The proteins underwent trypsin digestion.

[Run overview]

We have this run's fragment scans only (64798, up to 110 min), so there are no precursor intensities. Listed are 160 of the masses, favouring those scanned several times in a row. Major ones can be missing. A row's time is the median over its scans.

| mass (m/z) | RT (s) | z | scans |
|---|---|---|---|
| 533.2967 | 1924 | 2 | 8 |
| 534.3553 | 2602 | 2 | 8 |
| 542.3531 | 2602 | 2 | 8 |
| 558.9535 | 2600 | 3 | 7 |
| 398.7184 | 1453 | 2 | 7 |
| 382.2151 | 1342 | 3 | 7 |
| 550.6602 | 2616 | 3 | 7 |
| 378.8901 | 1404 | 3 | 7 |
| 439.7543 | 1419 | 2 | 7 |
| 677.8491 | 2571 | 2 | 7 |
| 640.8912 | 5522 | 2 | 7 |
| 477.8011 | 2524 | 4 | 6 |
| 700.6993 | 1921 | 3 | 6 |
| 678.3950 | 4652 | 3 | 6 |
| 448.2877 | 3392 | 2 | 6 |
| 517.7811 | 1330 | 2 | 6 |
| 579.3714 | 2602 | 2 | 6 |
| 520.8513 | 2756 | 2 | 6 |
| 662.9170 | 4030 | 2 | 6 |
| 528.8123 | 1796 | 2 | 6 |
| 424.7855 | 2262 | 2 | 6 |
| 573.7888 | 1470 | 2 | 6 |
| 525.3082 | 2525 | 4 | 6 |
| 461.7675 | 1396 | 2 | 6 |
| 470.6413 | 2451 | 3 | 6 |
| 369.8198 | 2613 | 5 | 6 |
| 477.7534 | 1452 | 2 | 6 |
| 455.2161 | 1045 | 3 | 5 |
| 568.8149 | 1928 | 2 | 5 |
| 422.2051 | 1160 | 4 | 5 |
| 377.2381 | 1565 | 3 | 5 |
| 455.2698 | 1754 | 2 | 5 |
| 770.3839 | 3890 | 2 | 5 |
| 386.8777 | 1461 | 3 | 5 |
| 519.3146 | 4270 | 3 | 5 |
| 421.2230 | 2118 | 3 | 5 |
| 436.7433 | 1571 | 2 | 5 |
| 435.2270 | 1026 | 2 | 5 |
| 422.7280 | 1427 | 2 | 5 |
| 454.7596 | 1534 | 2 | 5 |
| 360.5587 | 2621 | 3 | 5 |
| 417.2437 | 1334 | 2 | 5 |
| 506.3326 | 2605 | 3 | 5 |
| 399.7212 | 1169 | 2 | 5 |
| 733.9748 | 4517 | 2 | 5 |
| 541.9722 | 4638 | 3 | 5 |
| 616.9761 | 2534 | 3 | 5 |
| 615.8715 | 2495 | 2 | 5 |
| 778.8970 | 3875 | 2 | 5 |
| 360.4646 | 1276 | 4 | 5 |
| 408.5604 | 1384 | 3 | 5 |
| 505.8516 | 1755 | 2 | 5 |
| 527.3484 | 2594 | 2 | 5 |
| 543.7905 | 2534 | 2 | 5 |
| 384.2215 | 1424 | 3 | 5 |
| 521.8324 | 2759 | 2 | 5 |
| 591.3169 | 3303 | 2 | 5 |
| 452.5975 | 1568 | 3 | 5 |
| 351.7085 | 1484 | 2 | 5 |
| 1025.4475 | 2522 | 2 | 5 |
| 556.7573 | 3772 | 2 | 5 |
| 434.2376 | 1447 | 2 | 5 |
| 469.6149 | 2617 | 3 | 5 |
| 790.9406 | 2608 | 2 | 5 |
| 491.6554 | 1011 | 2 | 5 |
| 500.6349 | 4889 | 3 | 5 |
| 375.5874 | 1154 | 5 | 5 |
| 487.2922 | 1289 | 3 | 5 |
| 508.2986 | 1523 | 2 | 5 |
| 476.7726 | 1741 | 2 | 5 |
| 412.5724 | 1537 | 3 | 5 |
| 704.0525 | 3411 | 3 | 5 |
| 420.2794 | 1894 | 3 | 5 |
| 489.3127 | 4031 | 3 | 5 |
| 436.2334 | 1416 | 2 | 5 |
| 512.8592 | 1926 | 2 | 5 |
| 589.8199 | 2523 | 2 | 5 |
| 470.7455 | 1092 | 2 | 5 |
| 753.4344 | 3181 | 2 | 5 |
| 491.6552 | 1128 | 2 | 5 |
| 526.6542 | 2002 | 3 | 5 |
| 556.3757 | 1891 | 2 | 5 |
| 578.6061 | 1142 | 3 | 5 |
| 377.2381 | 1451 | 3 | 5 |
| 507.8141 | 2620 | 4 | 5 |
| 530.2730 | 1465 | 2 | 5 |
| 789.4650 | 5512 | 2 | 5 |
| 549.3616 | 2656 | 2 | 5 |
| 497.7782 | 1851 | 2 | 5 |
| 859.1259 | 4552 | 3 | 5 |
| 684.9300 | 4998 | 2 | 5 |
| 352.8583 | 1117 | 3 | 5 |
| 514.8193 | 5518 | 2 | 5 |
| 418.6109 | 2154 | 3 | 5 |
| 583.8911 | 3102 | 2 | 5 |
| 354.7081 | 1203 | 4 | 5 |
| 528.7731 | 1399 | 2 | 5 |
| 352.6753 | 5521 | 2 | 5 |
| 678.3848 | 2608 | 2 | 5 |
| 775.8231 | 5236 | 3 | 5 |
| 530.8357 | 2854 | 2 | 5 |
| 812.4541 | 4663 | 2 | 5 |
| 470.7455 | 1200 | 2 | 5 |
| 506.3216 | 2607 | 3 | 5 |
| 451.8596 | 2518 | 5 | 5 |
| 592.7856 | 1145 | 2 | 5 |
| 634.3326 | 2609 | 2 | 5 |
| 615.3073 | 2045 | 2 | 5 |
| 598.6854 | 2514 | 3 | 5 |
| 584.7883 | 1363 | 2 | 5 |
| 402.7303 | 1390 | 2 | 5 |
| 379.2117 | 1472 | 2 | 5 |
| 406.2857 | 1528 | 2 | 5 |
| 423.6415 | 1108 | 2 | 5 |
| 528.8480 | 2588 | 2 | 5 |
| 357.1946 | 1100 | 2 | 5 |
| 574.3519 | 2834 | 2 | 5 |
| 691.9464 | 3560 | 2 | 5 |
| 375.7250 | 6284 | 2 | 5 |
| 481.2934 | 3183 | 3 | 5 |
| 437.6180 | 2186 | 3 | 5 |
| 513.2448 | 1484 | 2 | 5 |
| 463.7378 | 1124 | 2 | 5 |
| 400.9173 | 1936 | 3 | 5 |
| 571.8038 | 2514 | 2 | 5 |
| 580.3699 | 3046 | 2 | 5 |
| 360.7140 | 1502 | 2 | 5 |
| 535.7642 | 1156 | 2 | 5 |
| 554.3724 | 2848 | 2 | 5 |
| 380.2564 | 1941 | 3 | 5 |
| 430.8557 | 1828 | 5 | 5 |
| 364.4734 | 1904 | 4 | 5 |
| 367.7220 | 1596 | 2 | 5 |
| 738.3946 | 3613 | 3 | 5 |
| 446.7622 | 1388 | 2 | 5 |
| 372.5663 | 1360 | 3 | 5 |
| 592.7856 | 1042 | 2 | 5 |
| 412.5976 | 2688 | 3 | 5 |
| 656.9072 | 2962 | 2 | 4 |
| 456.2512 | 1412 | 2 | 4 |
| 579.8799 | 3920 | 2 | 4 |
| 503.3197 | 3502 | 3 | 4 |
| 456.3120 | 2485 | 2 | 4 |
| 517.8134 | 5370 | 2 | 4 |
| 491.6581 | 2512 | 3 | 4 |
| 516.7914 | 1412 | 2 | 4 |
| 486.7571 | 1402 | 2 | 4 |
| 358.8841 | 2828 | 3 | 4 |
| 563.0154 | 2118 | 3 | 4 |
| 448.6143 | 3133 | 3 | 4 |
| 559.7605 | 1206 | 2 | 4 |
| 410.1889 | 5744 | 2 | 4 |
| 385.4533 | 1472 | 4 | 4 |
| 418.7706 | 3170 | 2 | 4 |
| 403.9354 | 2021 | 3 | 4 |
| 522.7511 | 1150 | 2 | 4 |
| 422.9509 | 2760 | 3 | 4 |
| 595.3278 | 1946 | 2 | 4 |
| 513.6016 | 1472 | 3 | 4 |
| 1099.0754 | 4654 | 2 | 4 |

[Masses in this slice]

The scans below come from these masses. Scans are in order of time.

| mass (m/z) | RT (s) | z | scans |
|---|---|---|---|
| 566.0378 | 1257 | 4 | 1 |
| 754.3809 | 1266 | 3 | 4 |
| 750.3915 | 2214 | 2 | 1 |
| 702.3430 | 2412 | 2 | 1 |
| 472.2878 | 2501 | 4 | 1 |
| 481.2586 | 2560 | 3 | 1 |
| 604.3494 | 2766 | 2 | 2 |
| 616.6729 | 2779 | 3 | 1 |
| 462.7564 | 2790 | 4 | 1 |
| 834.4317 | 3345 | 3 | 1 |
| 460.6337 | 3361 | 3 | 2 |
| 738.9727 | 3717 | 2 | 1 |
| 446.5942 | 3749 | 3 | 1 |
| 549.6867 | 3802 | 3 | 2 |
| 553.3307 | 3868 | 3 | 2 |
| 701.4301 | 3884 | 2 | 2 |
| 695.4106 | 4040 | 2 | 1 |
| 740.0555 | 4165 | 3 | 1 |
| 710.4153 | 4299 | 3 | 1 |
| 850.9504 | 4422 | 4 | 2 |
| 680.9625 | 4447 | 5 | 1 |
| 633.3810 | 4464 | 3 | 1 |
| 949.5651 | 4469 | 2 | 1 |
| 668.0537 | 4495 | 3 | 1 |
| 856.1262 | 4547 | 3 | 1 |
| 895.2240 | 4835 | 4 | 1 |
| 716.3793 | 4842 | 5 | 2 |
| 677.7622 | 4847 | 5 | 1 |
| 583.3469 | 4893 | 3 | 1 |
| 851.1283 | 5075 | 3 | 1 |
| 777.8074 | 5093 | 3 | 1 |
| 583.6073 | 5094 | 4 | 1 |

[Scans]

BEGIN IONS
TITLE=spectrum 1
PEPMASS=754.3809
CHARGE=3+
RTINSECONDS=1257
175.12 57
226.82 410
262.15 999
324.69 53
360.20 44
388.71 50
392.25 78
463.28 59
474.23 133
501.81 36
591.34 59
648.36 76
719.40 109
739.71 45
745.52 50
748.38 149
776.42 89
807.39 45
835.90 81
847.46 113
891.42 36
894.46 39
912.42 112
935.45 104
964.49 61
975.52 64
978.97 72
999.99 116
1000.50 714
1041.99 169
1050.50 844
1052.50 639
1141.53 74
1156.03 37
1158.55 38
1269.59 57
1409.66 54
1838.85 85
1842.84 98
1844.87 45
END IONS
Proposed sequence: (+304.21)-SAQGAGAQQTQGGGQRPDSR
Confidence in the match: high, 99%
Other contenders: nothing close
Assignments: 175.12 -> y1 +R | 262.15 -> y2 +S | 474.23 -> y4 +PD | 807.39 -> y16++ | 835.90 -> y17++ +G | 935.45 -> y19++ +AQ | 392.25 -> b1 +(+304.21)-S | 463.28 -> b2 +A | 591.34 -> b3 +Q | 648.36 -> b4 +G | 719.40 -> b5 +A | 776.42 -> b6 +G | 847.46 -> b7 +A | 975.52 -> b8 +Q | 894.46 -> b16++ | 1000.50 -> b18++ +PD | 912.42 -> y9-NH3 | 1141.53 -> y11-NH3 | 1269.59 -> y12-NH3 | 891.42 -> y18-NH3++ | 748.38 -> precursor-H2O+++

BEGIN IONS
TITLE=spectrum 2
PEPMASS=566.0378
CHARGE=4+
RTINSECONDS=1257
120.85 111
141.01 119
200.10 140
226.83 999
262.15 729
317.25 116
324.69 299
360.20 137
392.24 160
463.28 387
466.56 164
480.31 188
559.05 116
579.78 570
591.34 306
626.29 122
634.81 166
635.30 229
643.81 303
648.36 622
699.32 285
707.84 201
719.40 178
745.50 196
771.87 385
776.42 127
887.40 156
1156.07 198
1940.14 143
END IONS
The same neutral mass as scan 1, at another charge and at about the same time. Recurring here: that scan's b1, b2, b3, b4, b5, b6 and y2.
Proposed sequence: (+304.21)-SAQGAGAQQTQGGGQRPDSR
Confidence in the match: high, 99%
Other contenders: nothing close
Assignments: 262.15 -> y2 +SR | 579.78 -> y11++ | 643.81 -> y12++ +Q | 707.84 -> y13++ +Q | 771.87 -> y15++ +GA | 392.24 -> b1 +(+304.21)-S | 463.28 -> b2 +A | 591.34 -> b3 +Q | 648.36 -> b4 +G | 719.40 -> b5 +A | 776.42 -> b6 +G | 634.81 -> y12-H2O++ | 635.30 -> y12-NH3++ | 699.32 -> y13-NH3++ | 200.10 -> int AQ

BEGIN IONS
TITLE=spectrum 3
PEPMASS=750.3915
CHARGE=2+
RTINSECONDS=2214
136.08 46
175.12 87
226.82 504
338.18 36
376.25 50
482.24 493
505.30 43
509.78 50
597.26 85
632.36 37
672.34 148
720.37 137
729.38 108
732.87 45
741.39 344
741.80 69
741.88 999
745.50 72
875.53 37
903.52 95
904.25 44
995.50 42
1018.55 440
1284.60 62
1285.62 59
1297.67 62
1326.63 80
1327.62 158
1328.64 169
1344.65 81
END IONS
Proposed sequence: (+304.21)-AERLEDGSYR
Confidence in the match: high, 99%
Other contenders: nothing close
Assignments: 175.12 -> y1 +R | 338.18 -> y2 +Y | 482.24 -> y4 +GS | 597.26 -> y5 +D | 995.50 -> y8 +RLE | 376.25 -> b1 +(+304.21)-A | 505.30 -> b2 +E | 903.52 -> b5 +RLE | 1018.55 -> b6 +D | 509.78 -> b6++ | 875.53 -> a5 | 741.39 -> precursor-H2O++ | 741.88 -> precursor-NH3++ | 136.08 -> imm. Y

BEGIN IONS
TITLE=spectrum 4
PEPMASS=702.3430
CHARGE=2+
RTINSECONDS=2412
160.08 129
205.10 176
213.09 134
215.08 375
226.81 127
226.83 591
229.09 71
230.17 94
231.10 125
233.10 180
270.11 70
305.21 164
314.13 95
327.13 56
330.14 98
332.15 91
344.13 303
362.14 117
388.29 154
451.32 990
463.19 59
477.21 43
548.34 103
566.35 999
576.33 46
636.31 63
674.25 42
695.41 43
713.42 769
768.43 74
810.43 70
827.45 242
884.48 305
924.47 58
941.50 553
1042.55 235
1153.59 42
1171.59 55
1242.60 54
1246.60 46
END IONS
Proposed sequence: MTETGGNFDK(+304.21)
Confidence in the match: high, 99%
Other contenders: nothing close
Assignments: 451.32 -> y1 +K(+304.21) | 566.35 -> y2 +D | 713.42 -> y3 +F | 827.45 -> y4 +N | 884.48 -> y5 +G | 941.50 -> y6 +G | 1042.55 -> y7 +T | 1171.59 -> y8 +E | 233.10 -> b2 +MT | 362.14 -> b3 +E | 463.19 -> b4 +T | 548.34 -> y2-H2O | 695.41 -> y3-H2O | 810.43 -> y4-NH3 | 924.47 -> y6-NH3 | 215.08 -> b2-H2O | 344.13 -> b3-H2O | 674.25 -> b7-NH3 | 205.10 -> a2 | 213.09 -> int TE-H2O | 229.09 -> int GGN | 231.10 -> int TE | 314.13 -> int TET-H2O | 330.14 -> int TGGN | 332.15 -> int TET | 305.21 -> intact tag

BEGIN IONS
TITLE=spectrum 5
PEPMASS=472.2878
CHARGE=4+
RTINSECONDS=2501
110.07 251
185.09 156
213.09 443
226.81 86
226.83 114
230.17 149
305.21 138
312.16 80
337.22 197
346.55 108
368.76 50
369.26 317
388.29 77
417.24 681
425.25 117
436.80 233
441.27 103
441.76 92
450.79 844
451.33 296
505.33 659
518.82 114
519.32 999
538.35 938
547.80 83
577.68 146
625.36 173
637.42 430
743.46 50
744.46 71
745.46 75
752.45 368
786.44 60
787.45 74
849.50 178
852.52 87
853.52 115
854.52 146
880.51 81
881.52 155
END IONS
Proposed sequence: (+304.21)-K(+304.21)YHPDVSK(+304.21)
Confidence in the match: high, 99%
Other contenders: nothing close
Assignments: 538.35 -> y2 +SK(+304.21) | 637.42 -> y3 +V | 752.45 -> y4 +D | 849.50 -> y5 +P | 425.25 -> y5++ | 369.26 -> b1++ +(+304.21)-K(+304.21) | 450.79 -> b2++ +Y | 519.32 -> b3++ +H | 346.55 -> b3+++ | 625.36 -> b5++ +PD | 417.24 -> b5+++ | 185.09 -> int PD-CO | 213.09 -> int PD | 312.16 -> int PDV | 110.07 -> imm. H | 305.21 -> intact tag

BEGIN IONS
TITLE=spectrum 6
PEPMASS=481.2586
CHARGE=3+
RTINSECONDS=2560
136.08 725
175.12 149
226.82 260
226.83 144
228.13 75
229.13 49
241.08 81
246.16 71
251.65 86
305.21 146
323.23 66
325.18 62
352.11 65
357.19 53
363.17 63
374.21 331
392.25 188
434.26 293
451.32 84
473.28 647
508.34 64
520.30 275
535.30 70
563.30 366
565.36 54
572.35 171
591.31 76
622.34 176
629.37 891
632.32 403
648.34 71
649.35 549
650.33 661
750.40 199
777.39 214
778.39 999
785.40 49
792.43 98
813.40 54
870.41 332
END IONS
Proposed sequence: (+304.21)-EESYGVVQAR
Confidence in the match: high, 99%
Other contenders: nothing close
Assignments: 175.12 -> y1 +R | 246.16 -> y2 +A | 374.21 -> y3 +Q | 473.28 -> y4 +V | 572.35 -> y5 +V | 629.37 -> y6 +G | 792.43 -> y7 +Y | 434.26 -> b1 +(+304.21)-E | 563.30 -> b2 +E | 650.33 -> b3 +S | 813.40 -> b4 +Y | 870.41 -> b5 +G | 229.13 -> y2-NH3 | 357.19 -> y3-NH3 | 632.32 -> b3-H2O | 535.30 -> a2 | 622.34 -> a3 | 785.40 -> a4 | 228.13 -> int VQ | 136.08 -> imm. Y | 305.21 -> intact tag

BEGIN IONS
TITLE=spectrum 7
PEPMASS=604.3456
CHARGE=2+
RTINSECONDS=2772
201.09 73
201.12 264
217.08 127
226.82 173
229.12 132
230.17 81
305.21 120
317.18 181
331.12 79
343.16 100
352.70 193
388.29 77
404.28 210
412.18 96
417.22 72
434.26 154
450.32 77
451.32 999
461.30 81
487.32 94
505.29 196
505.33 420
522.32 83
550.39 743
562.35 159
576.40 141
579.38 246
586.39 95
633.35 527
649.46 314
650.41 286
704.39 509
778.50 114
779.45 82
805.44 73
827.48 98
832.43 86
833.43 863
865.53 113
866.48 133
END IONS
Proposed sequence: DLNSEVVK(+304.21)
Confidence in the match: high, 99%
Other contenders: nothing close
Assignments: 451.32 -> y1 +K(+304.21) | 550.39 -> y2 +V | 649.46 -> y3 +V | 778.50 -> y4 +E | 865.53 -> y5 +S | 229.12 -> b2 +DL | 343.16 -> b3 +N | 412.18 -> b4-H2O | 201.12 -> a2 | 331.12 -> int NSE | 305.21 -> intact tag

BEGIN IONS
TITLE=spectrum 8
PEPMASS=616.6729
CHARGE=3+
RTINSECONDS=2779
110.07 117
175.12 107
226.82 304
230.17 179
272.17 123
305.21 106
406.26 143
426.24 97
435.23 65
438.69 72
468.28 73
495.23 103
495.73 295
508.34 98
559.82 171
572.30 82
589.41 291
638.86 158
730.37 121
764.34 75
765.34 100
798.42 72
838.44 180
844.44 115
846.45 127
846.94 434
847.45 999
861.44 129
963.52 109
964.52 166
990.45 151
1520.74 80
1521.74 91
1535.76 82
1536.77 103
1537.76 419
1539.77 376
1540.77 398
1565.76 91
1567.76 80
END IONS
Proposed sequence: (+304.21)-YFDNK(+304.21)HYPR
Confidence in the match: fairly high, 90%
Other contenders: nothing close
Assignments: 175.12 -> y1 +R | 272.17 -> y2 +P | 435.23 -> y3 +Y | 572.30 -> y4 +H | 559.82 -> y6++ +NK(+304.21) | 468.28 -> b1 +(+304.21)-Y | 730.37 -> b3 +FD | 638.86 -> b5++ +NK(+304.21) | 110.07 -> imm. H | 305.21 -> intact tag

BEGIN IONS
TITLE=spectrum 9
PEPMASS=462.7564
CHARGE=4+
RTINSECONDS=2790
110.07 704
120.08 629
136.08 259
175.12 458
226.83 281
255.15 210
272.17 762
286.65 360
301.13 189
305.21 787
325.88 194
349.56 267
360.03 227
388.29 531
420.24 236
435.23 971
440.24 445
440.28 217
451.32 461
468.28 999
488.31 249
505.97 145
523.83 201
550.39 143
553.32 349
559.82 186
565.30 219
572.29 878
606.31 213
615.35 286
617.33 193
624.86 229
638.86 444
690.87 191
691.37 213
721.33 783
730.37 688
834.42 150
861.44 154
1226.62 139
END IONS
The same neutral mass as scan 8, at another charge and at about the same time. The peaks in common include scan 8's b1, b3, b5++, y1, y2, y3, y4 and y6++.
Proposed sequence: (+304.21)-YFDNK(+304.21)HYPR
Confidence in the match: high, 99%
Other contenders: nothing close
Assignments: 175.12 -> y1 +R | 272.17 -> y2 +P | 435.23 -> y3 +Y | 572.29 -> y4 +H | 286.65 -> y4++ | 559.82 -> y6++ +NK(+304.21) | 617.33 -> y7++ +D | 690.87 -> y8++ +F | 468.28 -> b1 +(+304.21)-Y | 615.35 -> b2 +F | 730.37 -> b3 +D | 638.86 -> b5++ +NK(+304.21) | 255.15 -> y2-NH3 | 440.28 -> a1 | 301.13 -> int HY | 110.07 -> imm. H | 120.08 -> imm. F | 136.08 -> imm. Y | 305.21 -> intact tag | 691.37 -> y8++ isotope

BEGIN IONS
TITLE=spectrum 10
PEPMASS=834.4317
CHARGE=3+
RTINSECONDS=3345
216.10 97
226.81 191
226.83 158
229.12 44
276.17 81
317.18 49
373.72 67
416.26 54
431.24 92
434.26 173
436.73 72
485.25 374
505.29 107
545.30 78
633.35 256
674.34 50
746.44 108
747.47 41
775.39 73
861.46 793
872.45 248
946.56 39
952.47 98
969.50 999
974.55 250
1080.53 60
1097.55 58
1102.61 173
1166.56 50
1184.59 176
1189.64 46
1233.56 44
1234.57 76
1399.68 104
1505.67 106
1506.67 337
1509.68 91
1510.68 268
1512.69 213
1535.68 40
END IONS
Proposed sequence: (+304.21)-EAQLDIQSQSQPPTEEQLR
Confidence in the match: high, 99%
Other contenders: nothing close
Assignments: 416.26 -> y3 +QLR | 545.30 -> y4 +E | 674.34 -> y5 +E | 775.39 -> y6 +T | 872.45 -> y7 +P | 436.73 -> y7++ | 969.50 -> y8 +P | 485.25 -> y8++ | 1097.55 -> y9 +Q | 1184.59 -> y10 +S | 1399.68 -> y12 +SQ | 434.26 -> b1 +(+304.21)-E | 505.29 -> b2 +A | 633.35 -> b3 +Q | 746.44 -> b4 +L | 861.46 -> b5 +D | 974.55 -> b6 +I | 1102.61 -> b7 +Q | 1189.64 -> b8 +S | 952.47 -> y8-NH3 | 1080.53 -> y9-NH3 | 946.56 -> a6 | 216.10 -> int QS | 229.12 -> int LD

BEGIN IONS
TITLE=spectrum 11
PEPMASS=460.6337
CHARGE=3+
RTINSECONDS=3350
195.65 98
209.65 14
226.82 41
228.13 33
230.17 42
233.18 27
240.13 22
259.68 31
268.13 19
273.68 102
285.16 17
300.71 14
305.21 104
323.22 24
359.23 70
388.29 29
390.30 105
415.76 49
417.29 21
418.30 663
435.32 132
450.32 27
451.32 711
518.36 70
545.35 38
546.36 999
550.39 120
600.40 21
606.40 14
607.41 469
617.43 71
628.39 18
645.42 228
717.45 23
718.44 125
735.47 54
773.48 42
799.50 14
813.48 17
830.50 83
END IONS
Proposed sequence: (+304.21)-IQVQGVK(+304.21)
Confidence in the match: high, 99%
Other contenders: nothing close
Assignments: 451.32 -> y1 +K(+304.21) | 550.39 -> y2 +V | 607.41 -> y3 +G | 735.47 -> y4 +Q | 418.30 -> b1 +(+304.21)-I | 546.36 -> b2 +Q | 645.42 -> b3 +V | 773.48 -> b4 +Q | 830.50 -> b5 +G | 717.45 -> y4-H2O | 718.44 -> y4-NH3 | 628.39 -> b3-NH3 | 813.48 -> b5-NH3 | 390.30 -> a1 | 518.36 -> a2 | 617.43 -> a3 | 228.13 -> int QV | 285.16 -> int VQG | 305.21 -> intact tag

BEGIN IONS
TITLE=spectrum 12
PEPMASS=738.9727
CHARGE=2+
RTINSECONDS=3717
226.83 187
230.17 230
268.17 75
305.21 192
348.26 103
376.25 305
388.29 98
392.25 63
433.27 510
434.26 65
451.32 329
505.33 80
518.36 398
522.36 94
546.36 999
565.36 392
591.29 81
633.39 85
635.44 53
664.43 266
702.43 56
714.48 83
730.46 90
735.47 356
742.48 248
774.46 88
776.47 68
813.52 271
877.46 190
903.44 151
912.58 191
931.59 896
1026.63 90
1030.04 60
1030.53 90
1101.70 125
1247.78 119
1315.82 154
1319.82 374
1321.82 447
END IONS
Proposed sequence: (+304.21)-AGLPVAVNK(+304.21)
Confidence in the match: high, 99%
Other contenders: nothing close
Assignments: 451.32 -> y1 +K(+304.21) | 565.36 -> y2 +N | 664.43 -> y3 +V | 735.47 -> y4 +A | 931.59 -> y6 +PV | 1101.70 -> y8 +GL | 376.25 -> b1 +(+304.21)-A | 433.27 -> b2 +G | 546.36 -> b3 +L | 742.48 -> b5 +PV | 813.52 -> b6 +A | 912.58 -> b7 +V | 1026.63 -> b8 +N | 348.26 -> a1 | 518.36 -> a3 | 714.48 -> a5 | 730.46 -> precursor-NH3++ | 268.17 -> int GLP | 305.21 -> intact tag

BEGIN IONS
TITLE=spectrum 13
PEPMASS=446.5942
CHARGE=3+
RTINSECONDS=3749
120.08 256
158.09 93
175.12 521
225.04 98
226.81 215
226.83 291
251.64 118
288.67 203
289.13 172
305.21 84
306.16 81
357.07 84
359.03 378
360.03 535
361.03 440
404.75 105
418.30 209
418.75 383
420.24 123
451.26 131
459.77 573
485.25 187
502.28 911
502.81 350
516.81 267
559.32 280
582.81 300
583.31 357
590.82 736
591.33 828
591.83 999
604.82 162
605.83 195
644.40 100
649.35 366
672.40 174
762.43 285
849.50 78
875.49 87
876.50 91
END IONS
Proposed sequence: (+304.21)-DRLFPVMR
Confidence in the match: high, 99%
Other contenders: nothing close
Assignments: 175.12 -> y1 +R | 306.16 -> y2 +M | 502.28 -> y4 +PV | 251.64 -> y4++ | 649.35 -> y5 +F | 762.43 -> y6 +L | 459.77 -> y7++ +R | 420.24 -> b1 +(+304.21)-D | 288.67 -> b2++ +R | 418.75 -> b4++ +LF | 516.81 -> b6++ +PV | 158.09 -> y1-NH3 | 289.13 -> y2-NH3 | 485.25 -> y4-NH3 | 451.26 -> y7-NH3++ | 559.32 -> b2-NH3 | 672.40 -> b3-NH3 | 120.08 -> imm. F | 305.21 -> intact tag

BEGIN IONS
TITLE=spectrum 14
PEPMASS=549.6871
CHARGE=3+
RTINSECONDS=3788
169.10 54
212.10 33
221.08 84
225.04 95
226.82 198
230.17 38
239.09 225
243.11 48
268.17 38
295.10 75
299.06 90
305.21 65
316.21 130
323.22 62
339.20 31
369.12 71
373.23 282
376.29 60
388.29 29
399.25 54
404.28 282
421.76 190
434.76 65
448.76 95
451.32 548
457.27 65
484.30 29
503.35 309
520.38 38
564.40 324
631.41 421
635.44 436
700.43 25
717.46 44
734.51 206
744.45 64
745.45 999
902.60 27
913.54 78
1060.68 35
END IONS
Proposed sequence: (+304.21)-VVQNPAVAIK(+304.21)
Confidence in the match: high, 99%
Other contenders: nothing close
Assignments: 451.32 -> y1 +K(+304.21) | 564.40 -> y2 +I | 635.44 -> y3 +A | 734.51 -> y4 +V | 902.60 -> y6 +PA | 404.28 -> b1 +(+304.21)-V | 503.35 -> b2 +V | 631.41 -> b3 +Q | 745.45 -> b4 +N | 913.54 -> b6 +PA | 376.29 -> a1 | 717.46 -> a4 | 169.10 -> int PA | 212.10 -> int NP | 243.11 -> int QN | 268.17 -> int PAV | 339.20 -> int PAVA | 305.21 -> intact tag

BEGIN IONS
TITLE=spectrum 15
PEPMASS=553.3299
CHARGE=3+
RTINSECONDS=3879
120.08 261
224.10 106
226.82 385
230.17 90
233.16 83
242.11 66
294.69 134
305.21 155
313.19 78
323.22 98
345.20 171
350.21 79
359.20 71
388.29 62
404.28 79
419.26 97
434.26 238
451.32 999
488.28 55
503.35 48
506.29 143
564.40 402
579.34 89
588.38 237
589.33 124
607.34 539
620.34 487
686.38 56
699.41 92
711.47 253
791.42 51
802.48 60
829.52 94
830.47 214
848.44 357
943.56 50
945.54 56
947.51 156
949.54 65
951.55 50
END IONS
Proposed sequence: (+304.21)-NSTPSGVFLK(+304.21)
Confidence in the match: high, 99%
Other contenders: nothing close
Assignments: 451.32 -> y1 +K(+304.21) | 564.40 -> y2 +L | 711.47 -> y3 +F | 419.26 -> b1 +(+304.21)-N | 506.29 -> b2 +S | 607.34 -> b3 +T | 791.42 -> b5 +PS | 848.44 -> b6 +G | 947.51 -> b7 +V | 488.28 -> b2-H2O | 589.33 -> b3-H2O | 686.38 -> b4-H2O | 579.34 -> a3 | 224.10 -> int PSG-H2O | 242.11 -> int PSG | 120.08 -> imm. F | 305.21 -> intact tag

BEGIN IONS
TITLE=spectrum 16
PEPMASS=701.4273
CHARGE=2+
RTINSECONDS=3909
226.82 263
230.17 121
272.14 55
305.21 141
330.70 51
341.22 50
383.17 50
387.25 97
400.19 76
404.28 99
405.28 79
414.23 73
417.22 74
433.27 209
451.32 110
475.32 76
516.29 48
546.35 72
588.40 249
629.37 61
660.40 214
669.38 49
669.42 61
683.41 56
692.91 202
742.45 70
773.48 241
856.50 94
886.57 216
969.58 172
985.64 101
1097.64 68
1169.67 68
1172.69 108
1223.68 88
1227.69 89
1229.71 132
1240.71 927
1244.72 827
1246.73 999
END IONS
Proposed sequence: (+304.21)-QLNLLVQNR
Confidence in the match: high, 99%
Other contenders: nothing close
Assignments: 417.22 -> y3 +QNR | 516.29 -> y4 +V | 629.37 -> y5 +L | 742.45 -> y6 +L | 856.50 -> y7 +N | 969.58 -> y8 +L | 433.27 -> b1 +(+304.21)-Q | 546.35 -> b2 +L | 660.40 -> b3 +N | 773.48 -> b4 +L | 886.57 -> b5 +L | 985.64 -> b6 +V | 272.14 -> y2-NH3 | 400.19 -> y3-NH3 | 405.28 -> a1 | 692.91 -> precursor-NH3++ | 341.22 -> int LNL | 305.21 -> intact tag

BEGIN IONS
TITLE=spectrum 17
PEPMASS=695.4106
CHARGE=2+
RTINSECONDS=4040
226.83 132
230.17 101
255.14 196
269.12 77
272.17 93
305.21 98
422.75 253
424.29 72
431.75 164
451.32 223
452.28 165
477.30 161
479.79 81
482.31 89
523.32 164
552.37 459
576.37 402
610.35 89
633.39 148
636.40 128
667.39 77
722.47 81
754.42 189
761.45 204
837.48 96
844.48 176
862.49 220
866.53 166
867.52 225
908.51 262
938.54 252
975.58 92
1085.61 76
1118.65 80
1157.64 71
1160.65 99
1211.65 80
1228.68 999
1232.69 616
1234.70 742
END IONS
Proposed sequence: (+304.21)-FAISGGAPIPR
Confidence in the match: high, 99%
Other contenders: nothing close
Assignments: 272.17 -> y2 +PR | 482.31 -> y4 +PI | 667.39 -> y7 +GGA | 754.42 -> y8 +S | 938.54 -> y10 +AI | 452.28 -> b1 +(+304.21)-F | 523.32 -> b2 +A | 636.40 -> b3 +I | 837.48 -> b6 +SGG | 908.51 -> b7 +A | 1118.65 -> b9 +PI | 255.14 -> y2-NH3 | 424.29 -> a1 | 305.21 -> intact tag

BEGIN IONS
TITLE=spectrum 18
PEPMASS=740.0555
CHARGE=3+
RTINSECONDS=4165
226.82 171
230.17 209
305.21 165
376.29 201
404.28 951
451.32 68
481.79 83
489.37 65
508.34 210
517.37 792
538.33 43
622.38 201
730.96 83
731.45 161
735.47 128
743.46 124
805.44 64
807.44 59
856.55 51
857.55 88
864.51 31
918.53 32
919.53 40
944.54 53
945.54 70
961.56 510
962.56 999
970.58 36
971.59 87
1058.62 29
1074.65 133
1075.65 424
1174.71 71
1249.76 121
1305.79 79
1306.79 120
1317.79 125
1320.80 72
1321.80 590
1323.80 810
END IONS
Proposed sequence: (+304.21)-VDSSGFQ(+0.98)TEPVAADGK(+304.21) as its M+1 isotope
Confidence in the match: very low, 30%
Other contenders: something else (medium, 70%)
Assignments: 451.32 -> y1 +K(+304.21) | 508.34 -> y2 +G | 864.51 -> y6 | 961.56 -> y7 +P | 404.28 -> b1 +(+304.21)-V | 944.54 -> y7-NH3 | 376.29 -> a1 | 305.21 -> intact tag | 945.54 -> y7-NH3 isotope | 962.56 -> y7 isotope

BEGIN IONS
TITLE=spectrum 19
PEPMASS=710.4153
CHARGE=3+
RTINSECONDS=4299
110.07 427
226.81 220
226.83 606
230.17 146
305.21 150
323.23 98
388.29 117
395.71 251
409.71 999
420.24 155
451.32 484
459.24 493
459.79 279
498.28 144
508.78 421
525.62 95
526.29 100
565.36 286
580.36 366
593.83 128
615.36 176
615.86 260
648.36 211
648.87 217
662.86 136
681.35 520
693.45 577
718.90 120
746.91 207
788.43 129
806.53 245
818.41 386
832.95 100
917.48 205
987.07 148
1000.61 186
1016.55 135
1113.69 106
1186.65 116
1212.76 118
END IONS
Proposed sequence: (+304.21)-DFNHVVIGHILEK(+304.21)
Confidence in the match: high, 99%
Other contenders: nothing close
Assignments: 451.32 -> y1 +K(+304.21) | 580.36 -> y2 +E | 693.45 -> y3 +L | 806.53 -> y4 +I | 1000.61 -> y6 +GH | 1113.69 -> y7 +I | 1212.76 -> y8 +V | 420.24 -> b1 +(+304.21)-D | 681.35 -> b3 +FN | 818.41 -> b4 +H | 409.71 -> b4++ | 917.48 -> b5 +V | 459.24 -> b5++ | 1016.55 -> b6 +V | 508.78 -> b6++ | 1186.65 -> b8 +IG | 593.83 -> b8++ | 718.90 -> b10++ +HI | 110.07 -> imm. H | 305.21 -> intact tag

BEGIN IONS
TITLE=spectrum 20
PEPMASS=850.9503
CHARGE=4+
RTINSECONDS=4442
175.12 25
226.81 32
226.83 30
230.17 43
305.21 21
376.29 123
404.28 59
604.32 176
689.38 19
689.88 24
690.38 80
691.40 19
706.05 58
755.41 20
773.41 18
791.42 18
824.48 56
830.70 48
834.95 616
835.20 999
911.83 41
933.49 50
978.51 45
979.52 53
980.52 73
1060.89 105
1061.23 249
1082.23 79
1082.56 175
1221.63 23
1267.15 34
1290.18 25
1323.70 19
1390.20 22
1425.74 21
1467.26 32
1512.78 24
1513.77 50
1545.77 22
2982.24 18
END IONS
Proposed sequence: (+304.21)-VM(+15.99)GFIGGTSDRPAPISDK(+304.21)EVDAIMNR
Confidence in the match: fairly high, 90%
Other contenders: nothing close
Assignments: 175.12 -> y1 +R | 604.32 -> y5 | 690.38 -> y9++ | 791.42 -> y11++ +SD | 980.52 -> y15++ | 706.05 -> y16+++ +R | 773.41 -> y18+++ +SD | 1267.15 -> y21++ +GGT | 1323.70 -> y22++ +I | 1425.74 -> y24++ +GF | 404.28 -> b1 +(+304.21)-V | 755.41 -> b4 +M(+15.99)GF | 1221.63 -> b10-CH4SO | 376.29 -> a1 | 834.95 -> precursor-CH4SO++++ | 305.21 -> intact tag | 835.20 -> precursor-CH4SO++++ isotope

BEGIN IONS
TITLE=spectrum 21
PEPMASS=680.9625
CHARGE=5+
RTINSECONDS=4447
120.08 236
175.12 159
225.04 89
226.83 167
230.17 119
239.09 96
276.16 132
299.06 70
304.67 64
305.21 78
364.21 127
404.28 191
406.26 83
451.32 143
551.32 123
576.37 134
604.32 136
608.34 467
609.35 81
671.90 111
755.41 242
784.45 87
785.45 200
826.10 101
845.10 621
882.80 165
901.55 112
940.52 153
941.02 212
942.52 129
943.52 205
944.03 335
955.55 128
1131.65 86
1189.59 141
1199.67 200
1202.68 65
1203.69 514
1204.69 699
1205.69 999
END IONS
Same neutral mass as scan 20, in a different charge state and at about the same time. Recurring here: that scan's b1, b4, y1 and y5.
Proposed sequence: (+304.21)-VM(+15.99)GFIGGTSDRPAPISDK(+304.21)EVDAIMNR
Confidence in the match: fairly high, 90%
Other contenders: nothing close
Assignments: 175.12 -> y1 +R | 604.32 -> y5 | 826.10 -> y20+++ | 845.10 -> y21+++ +G | 882.80 -> y22+++ +I | 404.28 -> b1 +(+304.21)-V | 551.32 -> b2 +M(+15.99) | 608.34 -> b3 +G | 755.41 -> b4 +F | 120.08 -> imm. F | 305.21 -> intact tag

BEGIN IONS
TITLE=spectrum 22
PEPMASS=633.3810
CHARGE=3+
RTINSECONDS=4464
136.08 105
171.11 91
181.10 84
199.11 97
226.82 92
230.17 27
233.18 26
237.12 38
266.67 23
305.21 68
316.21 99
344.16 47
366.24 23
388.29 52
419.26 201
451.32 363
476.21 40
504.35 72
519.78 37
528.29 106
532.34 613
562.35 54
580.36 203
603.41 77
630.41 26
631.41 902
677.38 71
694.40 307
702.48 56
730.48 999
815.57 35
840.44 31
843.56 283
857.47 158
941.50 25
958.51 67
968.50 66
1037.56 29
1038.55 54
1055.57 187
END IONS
Proposed sequence: (+304.21)-NLVVIPTYNEK(+304.21)
Confidence in the match: high, 99%
Other contenders: nothing close
Assignments: 451.32 -> y1 +K(+304.21) | 580.36 -> y2 +E | 694.40 -> y3 +N | 857.47 -> y4 +Y | 958.51 -> y5 +T | 1055.57 -> y6 +P | 528.29 -> y6++ | 419.26 -> b1 +(+304.21)-N | 532.34 -> b2 +L | 631.41 -> b3 +V | 730.48 -> b4 +V | 843.56 -> b5 +I | 562.35 -> y2-H2O | 677.38 -> y3-NH3 | 840.44 -> y4-NH3 | 941.50 -> y5-NH3 | 1037.56 -> y6-H2O | 1038.55 -> y6-NH3 | 519.78 -> y6-NH3++ | 504.35 -> a2 | 603.41 -> a3 | 702.48 -> a4 | 815.57 -> a5 | 171.11 -> int PT-CO | 181.10 -> int PT-H2O | 199.11 -> int PT | 476.21 -> int PTYN | 136.08 -> imm. Y | 305.21 -> intact tag

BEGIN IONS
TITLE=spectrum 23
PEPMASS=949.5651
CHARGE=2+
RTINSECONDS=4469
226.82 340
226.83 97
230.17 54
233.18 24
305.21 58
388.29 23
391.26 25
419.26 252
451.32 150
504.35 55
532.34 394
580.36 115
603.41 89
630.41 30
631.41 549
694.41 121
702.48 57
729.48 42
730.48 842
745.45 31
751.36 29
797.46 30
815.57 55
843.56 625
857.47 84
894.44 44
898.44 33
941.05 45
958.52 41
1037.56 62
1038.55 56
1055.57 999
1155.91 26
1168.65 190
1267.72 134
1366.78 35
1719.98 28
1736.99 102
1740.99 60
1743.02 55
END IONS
The same neutral mass as scan 22, in a different charge state and at about the same time. The peaks in common include that scan's b4, b5, y1, y2, y3, y4, y5 and y6.
Proposed sequence: (+304.21)-NLVVIPTYNEK(+304.21)
Confidence in the match: high, 99%
Other contenders: nothing close
Assignments: 451.32 -> y1 +K(+304.21) | 580.36 -> y2 +E | 694.41 -> y3 +N | 857.47 -> y4 +Y | 958.52 -> y5 +T | 1055.57 -> y6 +P | 1168.65 -> y7 +I | 1267.72 -> y8 +V | 1366.78 -> y9 +V | 419.26 -> b1 +(+304.21)-N | 532.34 -> b2 +L | 631.41 -> b3 +V | 730.48 -> b4 +V | 843.56 -> b5 +I | 1037.56 -> y6-H2O | 1038.55 -> y6-NH3 | 391.26 -> a1 | 504.35 -> a2 | 603.41 -> a3 | 702.48 -> a4 | 815.57 -> a5 | 941.05 -> precursor-NH3++ | 305.21 -> intact tag

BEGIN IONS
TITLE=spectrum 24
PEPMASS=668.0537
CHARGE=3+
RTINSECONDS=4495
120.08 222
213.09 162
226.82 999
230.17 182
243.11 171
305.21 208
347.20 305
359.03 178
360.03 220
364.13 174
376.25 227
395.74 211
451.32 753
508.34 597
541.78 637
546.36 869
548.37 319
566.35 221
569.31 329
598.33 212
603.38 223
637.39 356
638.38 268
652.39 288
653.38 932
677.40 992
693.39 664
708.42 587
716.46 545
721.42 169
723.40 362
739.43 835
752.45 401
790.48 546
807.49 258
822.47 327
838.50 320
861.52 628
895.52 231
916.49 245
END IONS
Proposed sequence: (+304.21)-YLSAVGNQLVSDK(+304.21)
Confidence in the match: medium, 80%
Other contenders: (+304.21)-AGLM(+15.99)FNQLVAEGK(+304.21) (very low, 15%)
The evidence is split between these peptides.
Assignments under the best match: 451.32 -> y1 +K(+304.21) | 566.35 -> y2 +D | 653.38 -> y3 +S | 752.45 -> y4 +V | 739.43 -> b4 | 838.50 -> b5 +V | 895.52 -> b6 +G | 721.42 -> b4-H2O | 305.21 -> intact tag

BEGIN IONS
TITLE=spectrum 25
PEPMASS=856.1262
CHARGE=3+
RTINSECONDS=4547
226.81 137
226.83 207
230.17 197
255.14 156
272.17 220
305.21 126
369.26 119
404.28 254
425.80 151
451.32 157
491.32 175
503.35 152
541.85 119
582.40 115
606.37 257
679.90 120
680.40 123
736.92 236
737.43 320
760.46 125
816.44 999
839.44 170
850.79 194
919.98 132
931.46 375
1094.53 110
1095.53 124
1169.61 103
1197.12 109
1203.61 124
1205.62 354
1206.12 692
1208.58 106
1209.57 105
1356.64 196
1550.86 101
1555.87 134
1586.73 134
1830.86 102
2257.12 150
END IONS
Proposed sequence: (+304.21)-K(+304.21)LMTEFNYN(+0.98)SVMQVPR
Confidence in the match: high, 98%
Other contenders: nothing close
Assignments: 272.17 -> y2 +PR | 816.44 -> y7 | 931.46 -> y8 +N(+0.98) | 1094.53 -> y9 +Y | 1208.58 -> y10 +N | 369.26 -> b1++ +(+304.21)-K(+304.21) | 425.80 -> b2++ +L | 491.32 -> b3++ +M | 541.85 -> b4++ +T | 606.37 -> b5++ +E | 679.90 -> b6++ +F | 736.92 -> b7++ +N | 255.14 -> y2-NH3 | 305.21 -> intact tag | 680.40 -> b6++ isotope | 737.43 -> b7++ isotope | 1095.53 -> y9 isotope

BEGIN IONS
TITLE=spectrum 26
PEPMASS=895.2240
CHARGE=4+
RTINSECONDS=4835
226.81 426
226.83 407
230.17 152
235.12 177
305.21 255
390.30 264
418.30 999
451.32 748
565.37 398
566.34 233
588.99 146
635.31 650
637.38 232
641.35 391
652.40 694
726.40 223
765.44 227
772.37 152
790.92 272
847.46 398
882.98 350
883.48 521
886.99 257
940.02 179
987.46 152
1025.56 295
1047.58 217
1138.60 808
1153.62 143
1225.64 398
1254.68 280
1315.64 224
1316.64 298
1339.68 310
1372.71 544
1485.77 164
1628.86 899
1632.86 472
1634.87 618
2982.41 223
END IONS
Proposed sequence: (+304.21)-HIEYSLPHVAELALGGTAVGTGLNTHPEYAR
Confidence in the match: fairly high, 90%
Other contenders: nothing close
Assignments: 635.31 -> y5 | 772.37 -> y6 +H | 987.46 -> y8 +NT | 1315.64 -> y12 | 847.46 -> b4 | 1047.58 -> b6 +SL | 641.35 -> b8++ +PH | 726.40 -> b10++ +VA | 790.92 -> b11++ +E | 882.98 -> b13++ +LA | 588.99 -> b13+++ | 305.21 -> intact tag | 883.48 -> b13++ isotope | 1316.64 -> y12 isotope

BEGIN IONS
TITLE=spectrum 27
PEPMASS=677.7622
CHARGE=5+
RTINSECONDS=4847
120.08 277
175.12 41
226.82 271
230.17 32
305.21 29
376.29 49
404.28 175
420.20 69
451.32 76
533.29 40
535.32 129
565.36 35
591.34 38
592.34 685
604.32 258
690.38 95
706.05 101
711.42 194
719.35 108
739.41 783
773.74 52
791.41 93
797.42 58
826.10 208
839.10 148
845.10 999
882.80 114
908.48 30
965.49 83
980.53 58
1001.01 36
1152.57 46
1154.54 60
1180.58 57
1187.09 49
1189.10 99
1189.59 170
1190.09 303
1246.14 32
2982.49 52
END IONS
Against scan 20, the neutral mass is about 16.00 Da lighter. The peaks in common include scan 20's b1, y1, y5, y9++, y11++, y15++ and y16+++. Moved by the same mass: scan 20's b4 to 739.41.
Proposed sequence: (+304.21)-VMGFIGGTSDRPAPISDK(+304.21)EVDAIMNR
Confidence in the match: high, 99%
Other contenders: nothing close
Assignments: 175.12 -> y1 +R | 420.20 -> y3 +MN | 533.29 -> y4 +I | 604.32 -> y5 +A | 719.35 -> y6 +D | 690.38 -> y9++ +K(+304.21)EV | 791.41 -> y11++ +SD | 980.53 -> y15++ | 706.05 -> y16+++ +R | 826.10 -> y20+++ | 845.10 -> y21+++ +G | 882.80 -> y22+++ +I | 404.28 -> b1 +(+304.21)-V | 535.32 -> b2 +M | 592.34 -> b3 +G | 739.41 -> b4 +F | 797.42 -> b13++ | 376.29 -> a1 | 711.42 -> a4 | 120.08 -> imm. F | 305.21 -> intact tag

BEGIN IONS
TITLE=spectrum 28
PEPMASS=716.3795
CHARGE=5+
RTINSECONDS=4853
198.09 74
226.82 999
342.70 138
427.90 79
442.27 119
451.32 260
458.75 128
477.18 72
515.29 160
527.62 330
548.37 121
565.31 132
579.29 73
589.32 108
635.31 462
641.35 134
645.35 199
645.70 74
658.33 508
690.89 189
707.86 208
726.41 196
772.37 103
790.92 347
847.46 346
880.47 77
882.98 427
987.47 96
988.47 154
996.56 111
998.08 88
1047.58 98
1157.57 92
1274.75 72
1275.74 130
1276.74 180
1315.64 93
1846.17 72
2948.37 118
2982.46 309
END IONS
The same neutral mass as scan 26, at another charge and at about the same time. The peaks in common include scan 26's b8++, b10++, b11++, b13++, y5, y6, y8 and y12.
Proposed sequence: (+304.21)-HIEYSLPHVAELALGGTAVGTGLNTHPEYAR
Confidence in the match: high, 99%
Other contenders: nothing close
Assignments: 635.31 -> y5 | 772.37 -> y6 +H | 987.47 -> y8 +NT | 1157.57 -> y10 +GL | 579.29 -> y10++ | 1315.64 -> y12 +GT | 658.33 -> y12++ | 707.86 -> y13++ +V | 442.27 -> b1 +(+304.21)-H | 342.70 -> b3++ +IE | 847.46 -> b4 +Y | 1047.58 -> b6 +SL | 641.35 -> b8++ +PH | 427.90 -> b8+++ | 690.89 -> b9++ +V | 726.41 -> b10++ +A | 790.92 -> b11++ +E | 527.62 -> b11+++ | 565.31 -> b12+++ +L | 882.98 -> b13++ +A | 645.70 -> b15+++ +LG | 996.56 -> b16++ +G | 458.75 -> b5-H2O++ | 515.29 -> b6-H2O++

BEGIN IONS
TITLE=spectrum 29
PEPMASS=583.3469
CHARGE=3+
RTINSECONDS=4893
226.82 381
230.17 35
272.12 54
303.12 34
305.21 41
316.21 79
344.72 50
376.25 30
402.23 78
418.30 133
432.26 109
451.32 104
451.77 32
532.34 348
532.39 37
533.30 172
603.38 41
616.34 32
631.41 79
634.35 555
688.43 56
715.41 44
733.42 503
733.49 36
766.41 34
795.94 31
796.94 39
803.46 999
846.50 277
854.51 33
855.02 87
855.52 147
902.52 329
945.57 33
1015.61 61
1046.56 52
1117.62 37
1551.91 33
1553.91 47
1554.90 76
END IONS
Proposed sequence: (+304.21)-INVGDVLVTTASVR
Confidence in the match: high, 99%
Other contenders: nothing close
Assignments: 432.26 -> y4 | 533.30 -> y5 +T | 634.35 -> y6 +T | 733.42 -> y7 +V | 846.50 -> y8 +L | 945.57 -> y9 +V | 1117.62 -> y11 +GD | 418.30 -> b1 +(+304.21)-I | 532.34 -> b2 +N | 631.41 -> b3 +V | 688.43 -> b4 +G | 803.46 -> b5 +D | 902.52 -> b6 +V | 1015.61 -> b7 +L | 616.34 -> y6-H2O | 715.41 -> y7-H2O | 272.12 -> int VGD | 305.21 -> intact tag

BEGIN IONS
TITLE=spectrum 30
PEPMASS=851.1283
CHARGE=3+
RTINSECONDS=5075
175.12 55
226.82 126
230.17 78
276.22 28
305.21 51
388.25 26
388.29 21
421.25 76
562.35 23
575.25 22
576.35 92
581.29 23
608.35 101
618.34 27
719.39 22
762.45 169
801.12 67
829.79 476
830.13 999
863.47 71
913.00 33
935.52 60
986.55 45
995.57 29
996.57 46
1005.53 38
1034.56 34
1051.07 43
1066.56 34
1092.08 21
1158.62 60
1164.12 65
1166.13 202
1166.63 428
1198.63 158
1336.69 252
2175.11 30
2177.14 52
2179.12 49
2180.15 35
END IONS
Proposed sequence: (+304.21)-M(+15.99)ETTK(+304.21)PSFQDVLEFVR
Confidence in the match: fairly high, 90%
Other contenders: nothing close
Assignments: 175.12 -> y1 +R | 421.25 -> y3 +FV | 762.45 -> y6 +VLE | 1005.53 -> y8 +QD | 1336.69 -> y11 +PSF | 935.52 -> y13++ +TK(+304.21) | 581.29 -> b2 +(+304.21)-M(+15.99)E | 608.35 -> b5++ +TTK(+304.21) | 618.34 -> b3-CH4SO | 719.39 -> b4-CH4SO | 829.79 -> precursor-CH4SO+++ | 305.21 -> intact tag | 830.13 -> precursor-CH4SO+++ isotope

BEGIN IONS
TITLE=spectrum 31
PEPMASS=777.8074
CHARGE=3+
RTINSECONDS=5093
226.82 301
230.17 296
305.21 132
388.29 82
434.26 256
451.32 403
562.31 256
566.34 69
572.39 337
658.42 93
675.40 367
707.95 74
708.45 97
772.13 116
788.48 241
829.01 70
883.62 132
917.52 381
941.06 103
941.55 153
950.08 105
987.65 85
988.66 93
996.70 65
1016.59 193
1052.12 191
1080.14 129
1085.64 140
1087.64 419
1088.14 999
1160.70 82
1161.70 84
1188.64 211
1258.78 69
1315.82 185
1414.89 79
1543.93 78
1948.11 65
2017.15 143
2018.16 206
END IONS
Proposed sequence: (+304.21)-EQLLEVGDFLK(+304.21)K(+304.21)
Confidence in the match: high, 99%
Other contenders: nothing close
Assignments: 451.32 -> y1 +K(+304.21) | 883.62 -> y2 +K(+304.21) | 996.70 -> y3 +L | 572.39 -> y4++ +F | 1315.82 -> y6 +GD | 658.42 -> y6++ | 1414.89 -> y7 +V | 707.95 -> y7++ | 1543.93 -> y8 +E | 829.01 -> y9++ +L | 434.26 -> b1 +(+304.21)-E | 562.31 -> b2 +Q | 675.40 -> b3 +L | 788.48 -> b4 +L | 917.52 -> b5 +E | 1016.59 -> b6 +V | 1188.64 -> b8 +GD | 941.06 -> b11++ +FLK(+304.21) | 772.13 -> precursor-NH3+++ | 305.21 -> intact tag | 708.45 -> y7++ isotope | 941.55 -> b11++ isotope

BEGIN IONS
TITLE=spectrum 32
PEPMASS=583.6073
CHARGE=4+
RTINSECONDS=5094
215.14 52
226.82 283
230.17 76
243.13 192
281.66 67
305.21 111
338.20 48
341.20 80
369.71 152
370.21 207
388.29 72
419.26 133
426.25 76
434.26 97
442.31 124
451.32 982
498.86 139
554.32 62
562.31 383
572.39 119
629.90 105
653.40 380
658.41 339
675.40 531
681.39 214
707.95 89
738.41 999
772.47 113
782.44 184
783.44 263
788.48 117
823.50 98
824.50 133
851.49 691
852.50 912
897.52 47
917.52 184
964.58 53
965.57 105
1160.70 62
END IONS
Same neutral mass as scan 31, at another charge and at about the same time. The peaks in common include that scan's b2, b3, b4, b5, y1, y4++, y6++ and y7++.
Proposed sequence: (+304.21)-EQLLEVGDFLK(+304.21)K(+304.21)
Confidence in the match: high, 99%
Other contenders: nothing close
Assignments: 451.32 -> y1 +K(+304.21) | 442.31 -> y2++ +K(+304.21) | 498.86 -> y3++ +L | 572.39 -> y4++ +F | 629.90 -> y5++ +D | 658.41 -> y6++ +G | 707.95 -> y7++ +V | 772.47 -> y8++ +E | 434.26 -> b1 +(+304.21)-E | 562.31 -> b2 +Q | 675.40 -> b3 +L | 788.48 -> b4 +L | 917.52 -> b5 +E | 305.21 -> intact tag

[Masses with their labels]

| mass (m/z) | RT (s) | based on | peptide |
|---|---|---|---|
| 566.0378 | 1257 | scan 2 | (+304.21)-SAQGAGAQQTQGGGQRPDSR |
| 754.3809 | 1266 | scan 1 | (+304.21)-SAQGAGAQQTQGGGQRPDSR |
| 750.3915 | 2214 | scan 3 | (+304.21)-AERLEDGSYR |
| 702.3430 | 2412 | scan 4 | MTETGGNFDK(+304.21) |
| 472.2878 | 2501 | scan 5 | (+304.21)-K(+304.21)YHPDVSK(+304.21) |
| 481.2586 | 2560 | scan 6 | (+304.21)-EESYGVVQAR |
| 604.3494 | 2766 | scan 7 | DLNSEVVK(+304.21) |
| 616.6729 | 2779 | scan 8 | (+304.21)-YFDNK(+304.21)HYPR |
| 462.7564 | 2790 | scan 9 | (+304.21)-YFDNK(+304.21)HYPR |
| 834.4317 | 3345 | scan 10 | (+304.21)-EAQLDIQSQSQPPTEEQLR |
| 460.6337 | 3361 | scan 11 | (+304.21)-IQVQGVK(+304.21) |
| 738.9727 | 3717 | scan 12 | (+304.21)-AGLPVAVNK(+304.21) |
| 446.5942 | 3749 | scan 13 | (+304.21)-DRLFPVMR |
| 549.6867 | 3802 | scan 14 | (+304.21)-VVQNPAVAIK(+304.21) |
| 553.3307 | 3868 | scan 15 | (+304.21)-NSTPSGVFLK(+304.21) |
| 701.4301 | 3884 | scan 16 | (+304.21)-QLNLLVQNR |
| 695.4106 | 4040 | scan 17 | (+304.21)-FAISGGAPIPR |
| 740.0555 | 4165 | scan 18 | (+304.21)-VDSSGFQ(+0.98)TEPVAADGK(+304.21) as its M+1 isotope (only a guess) |
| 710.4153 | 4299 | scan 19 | (+304.21)-DFNHVVIGHILEK(+304.21) |
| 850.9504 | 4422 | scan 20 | (+304.21)-VM(+15.99)GFIGGTSDRPAPISDK(+304.21)EVDAIMNR |
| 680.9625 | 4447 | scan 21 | (+304.21)-VM(+15.99)GFIGGTSDRPAPISDK(+304.21)EVDAIMNR |
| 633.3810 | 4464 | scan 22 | (+304.21)-NLVVIPTYNEK(+304.21) |
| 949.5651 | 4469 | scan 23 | (+304.21)-NLVVIPTYNEK(+304.21) |
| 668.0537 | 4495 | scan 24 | (+304.21)-YLSAVGNQLVSDK(+304.21) (uncertain) |
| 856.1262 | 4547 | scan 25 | (+304.21)-K(+304.21)LMTEFNYN(+0.98)SVMQVPR |
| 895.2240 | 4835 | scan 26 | (+304.21)-HIEYSLPHVAELALGGTAVGTGLNTHPEYAR |
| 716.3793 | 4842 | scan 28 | (+304.21)-HIEYSLPHVAELALGGTAVGTGLNTHPEYAR |
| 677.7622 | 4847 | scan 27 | (+304.21)-VMGFIGGTSDRPAPISDK(+304.21)EVDAIMNR |
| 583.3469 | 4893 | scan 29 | (+304.21)-INVGDVLVTTASVR |
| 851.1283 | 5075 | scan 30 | (+304.21)-M(+15.99)ETTK(+304.21)PSFQDVLEFVR |
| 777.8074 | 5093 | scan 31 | (+304.21)-EQLLEVGDFLK(+304.21)K(+304.21) |
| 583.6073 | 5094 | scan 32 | (+304.21)-EQLLEVGDFLK(+304.21)K(+304.21) |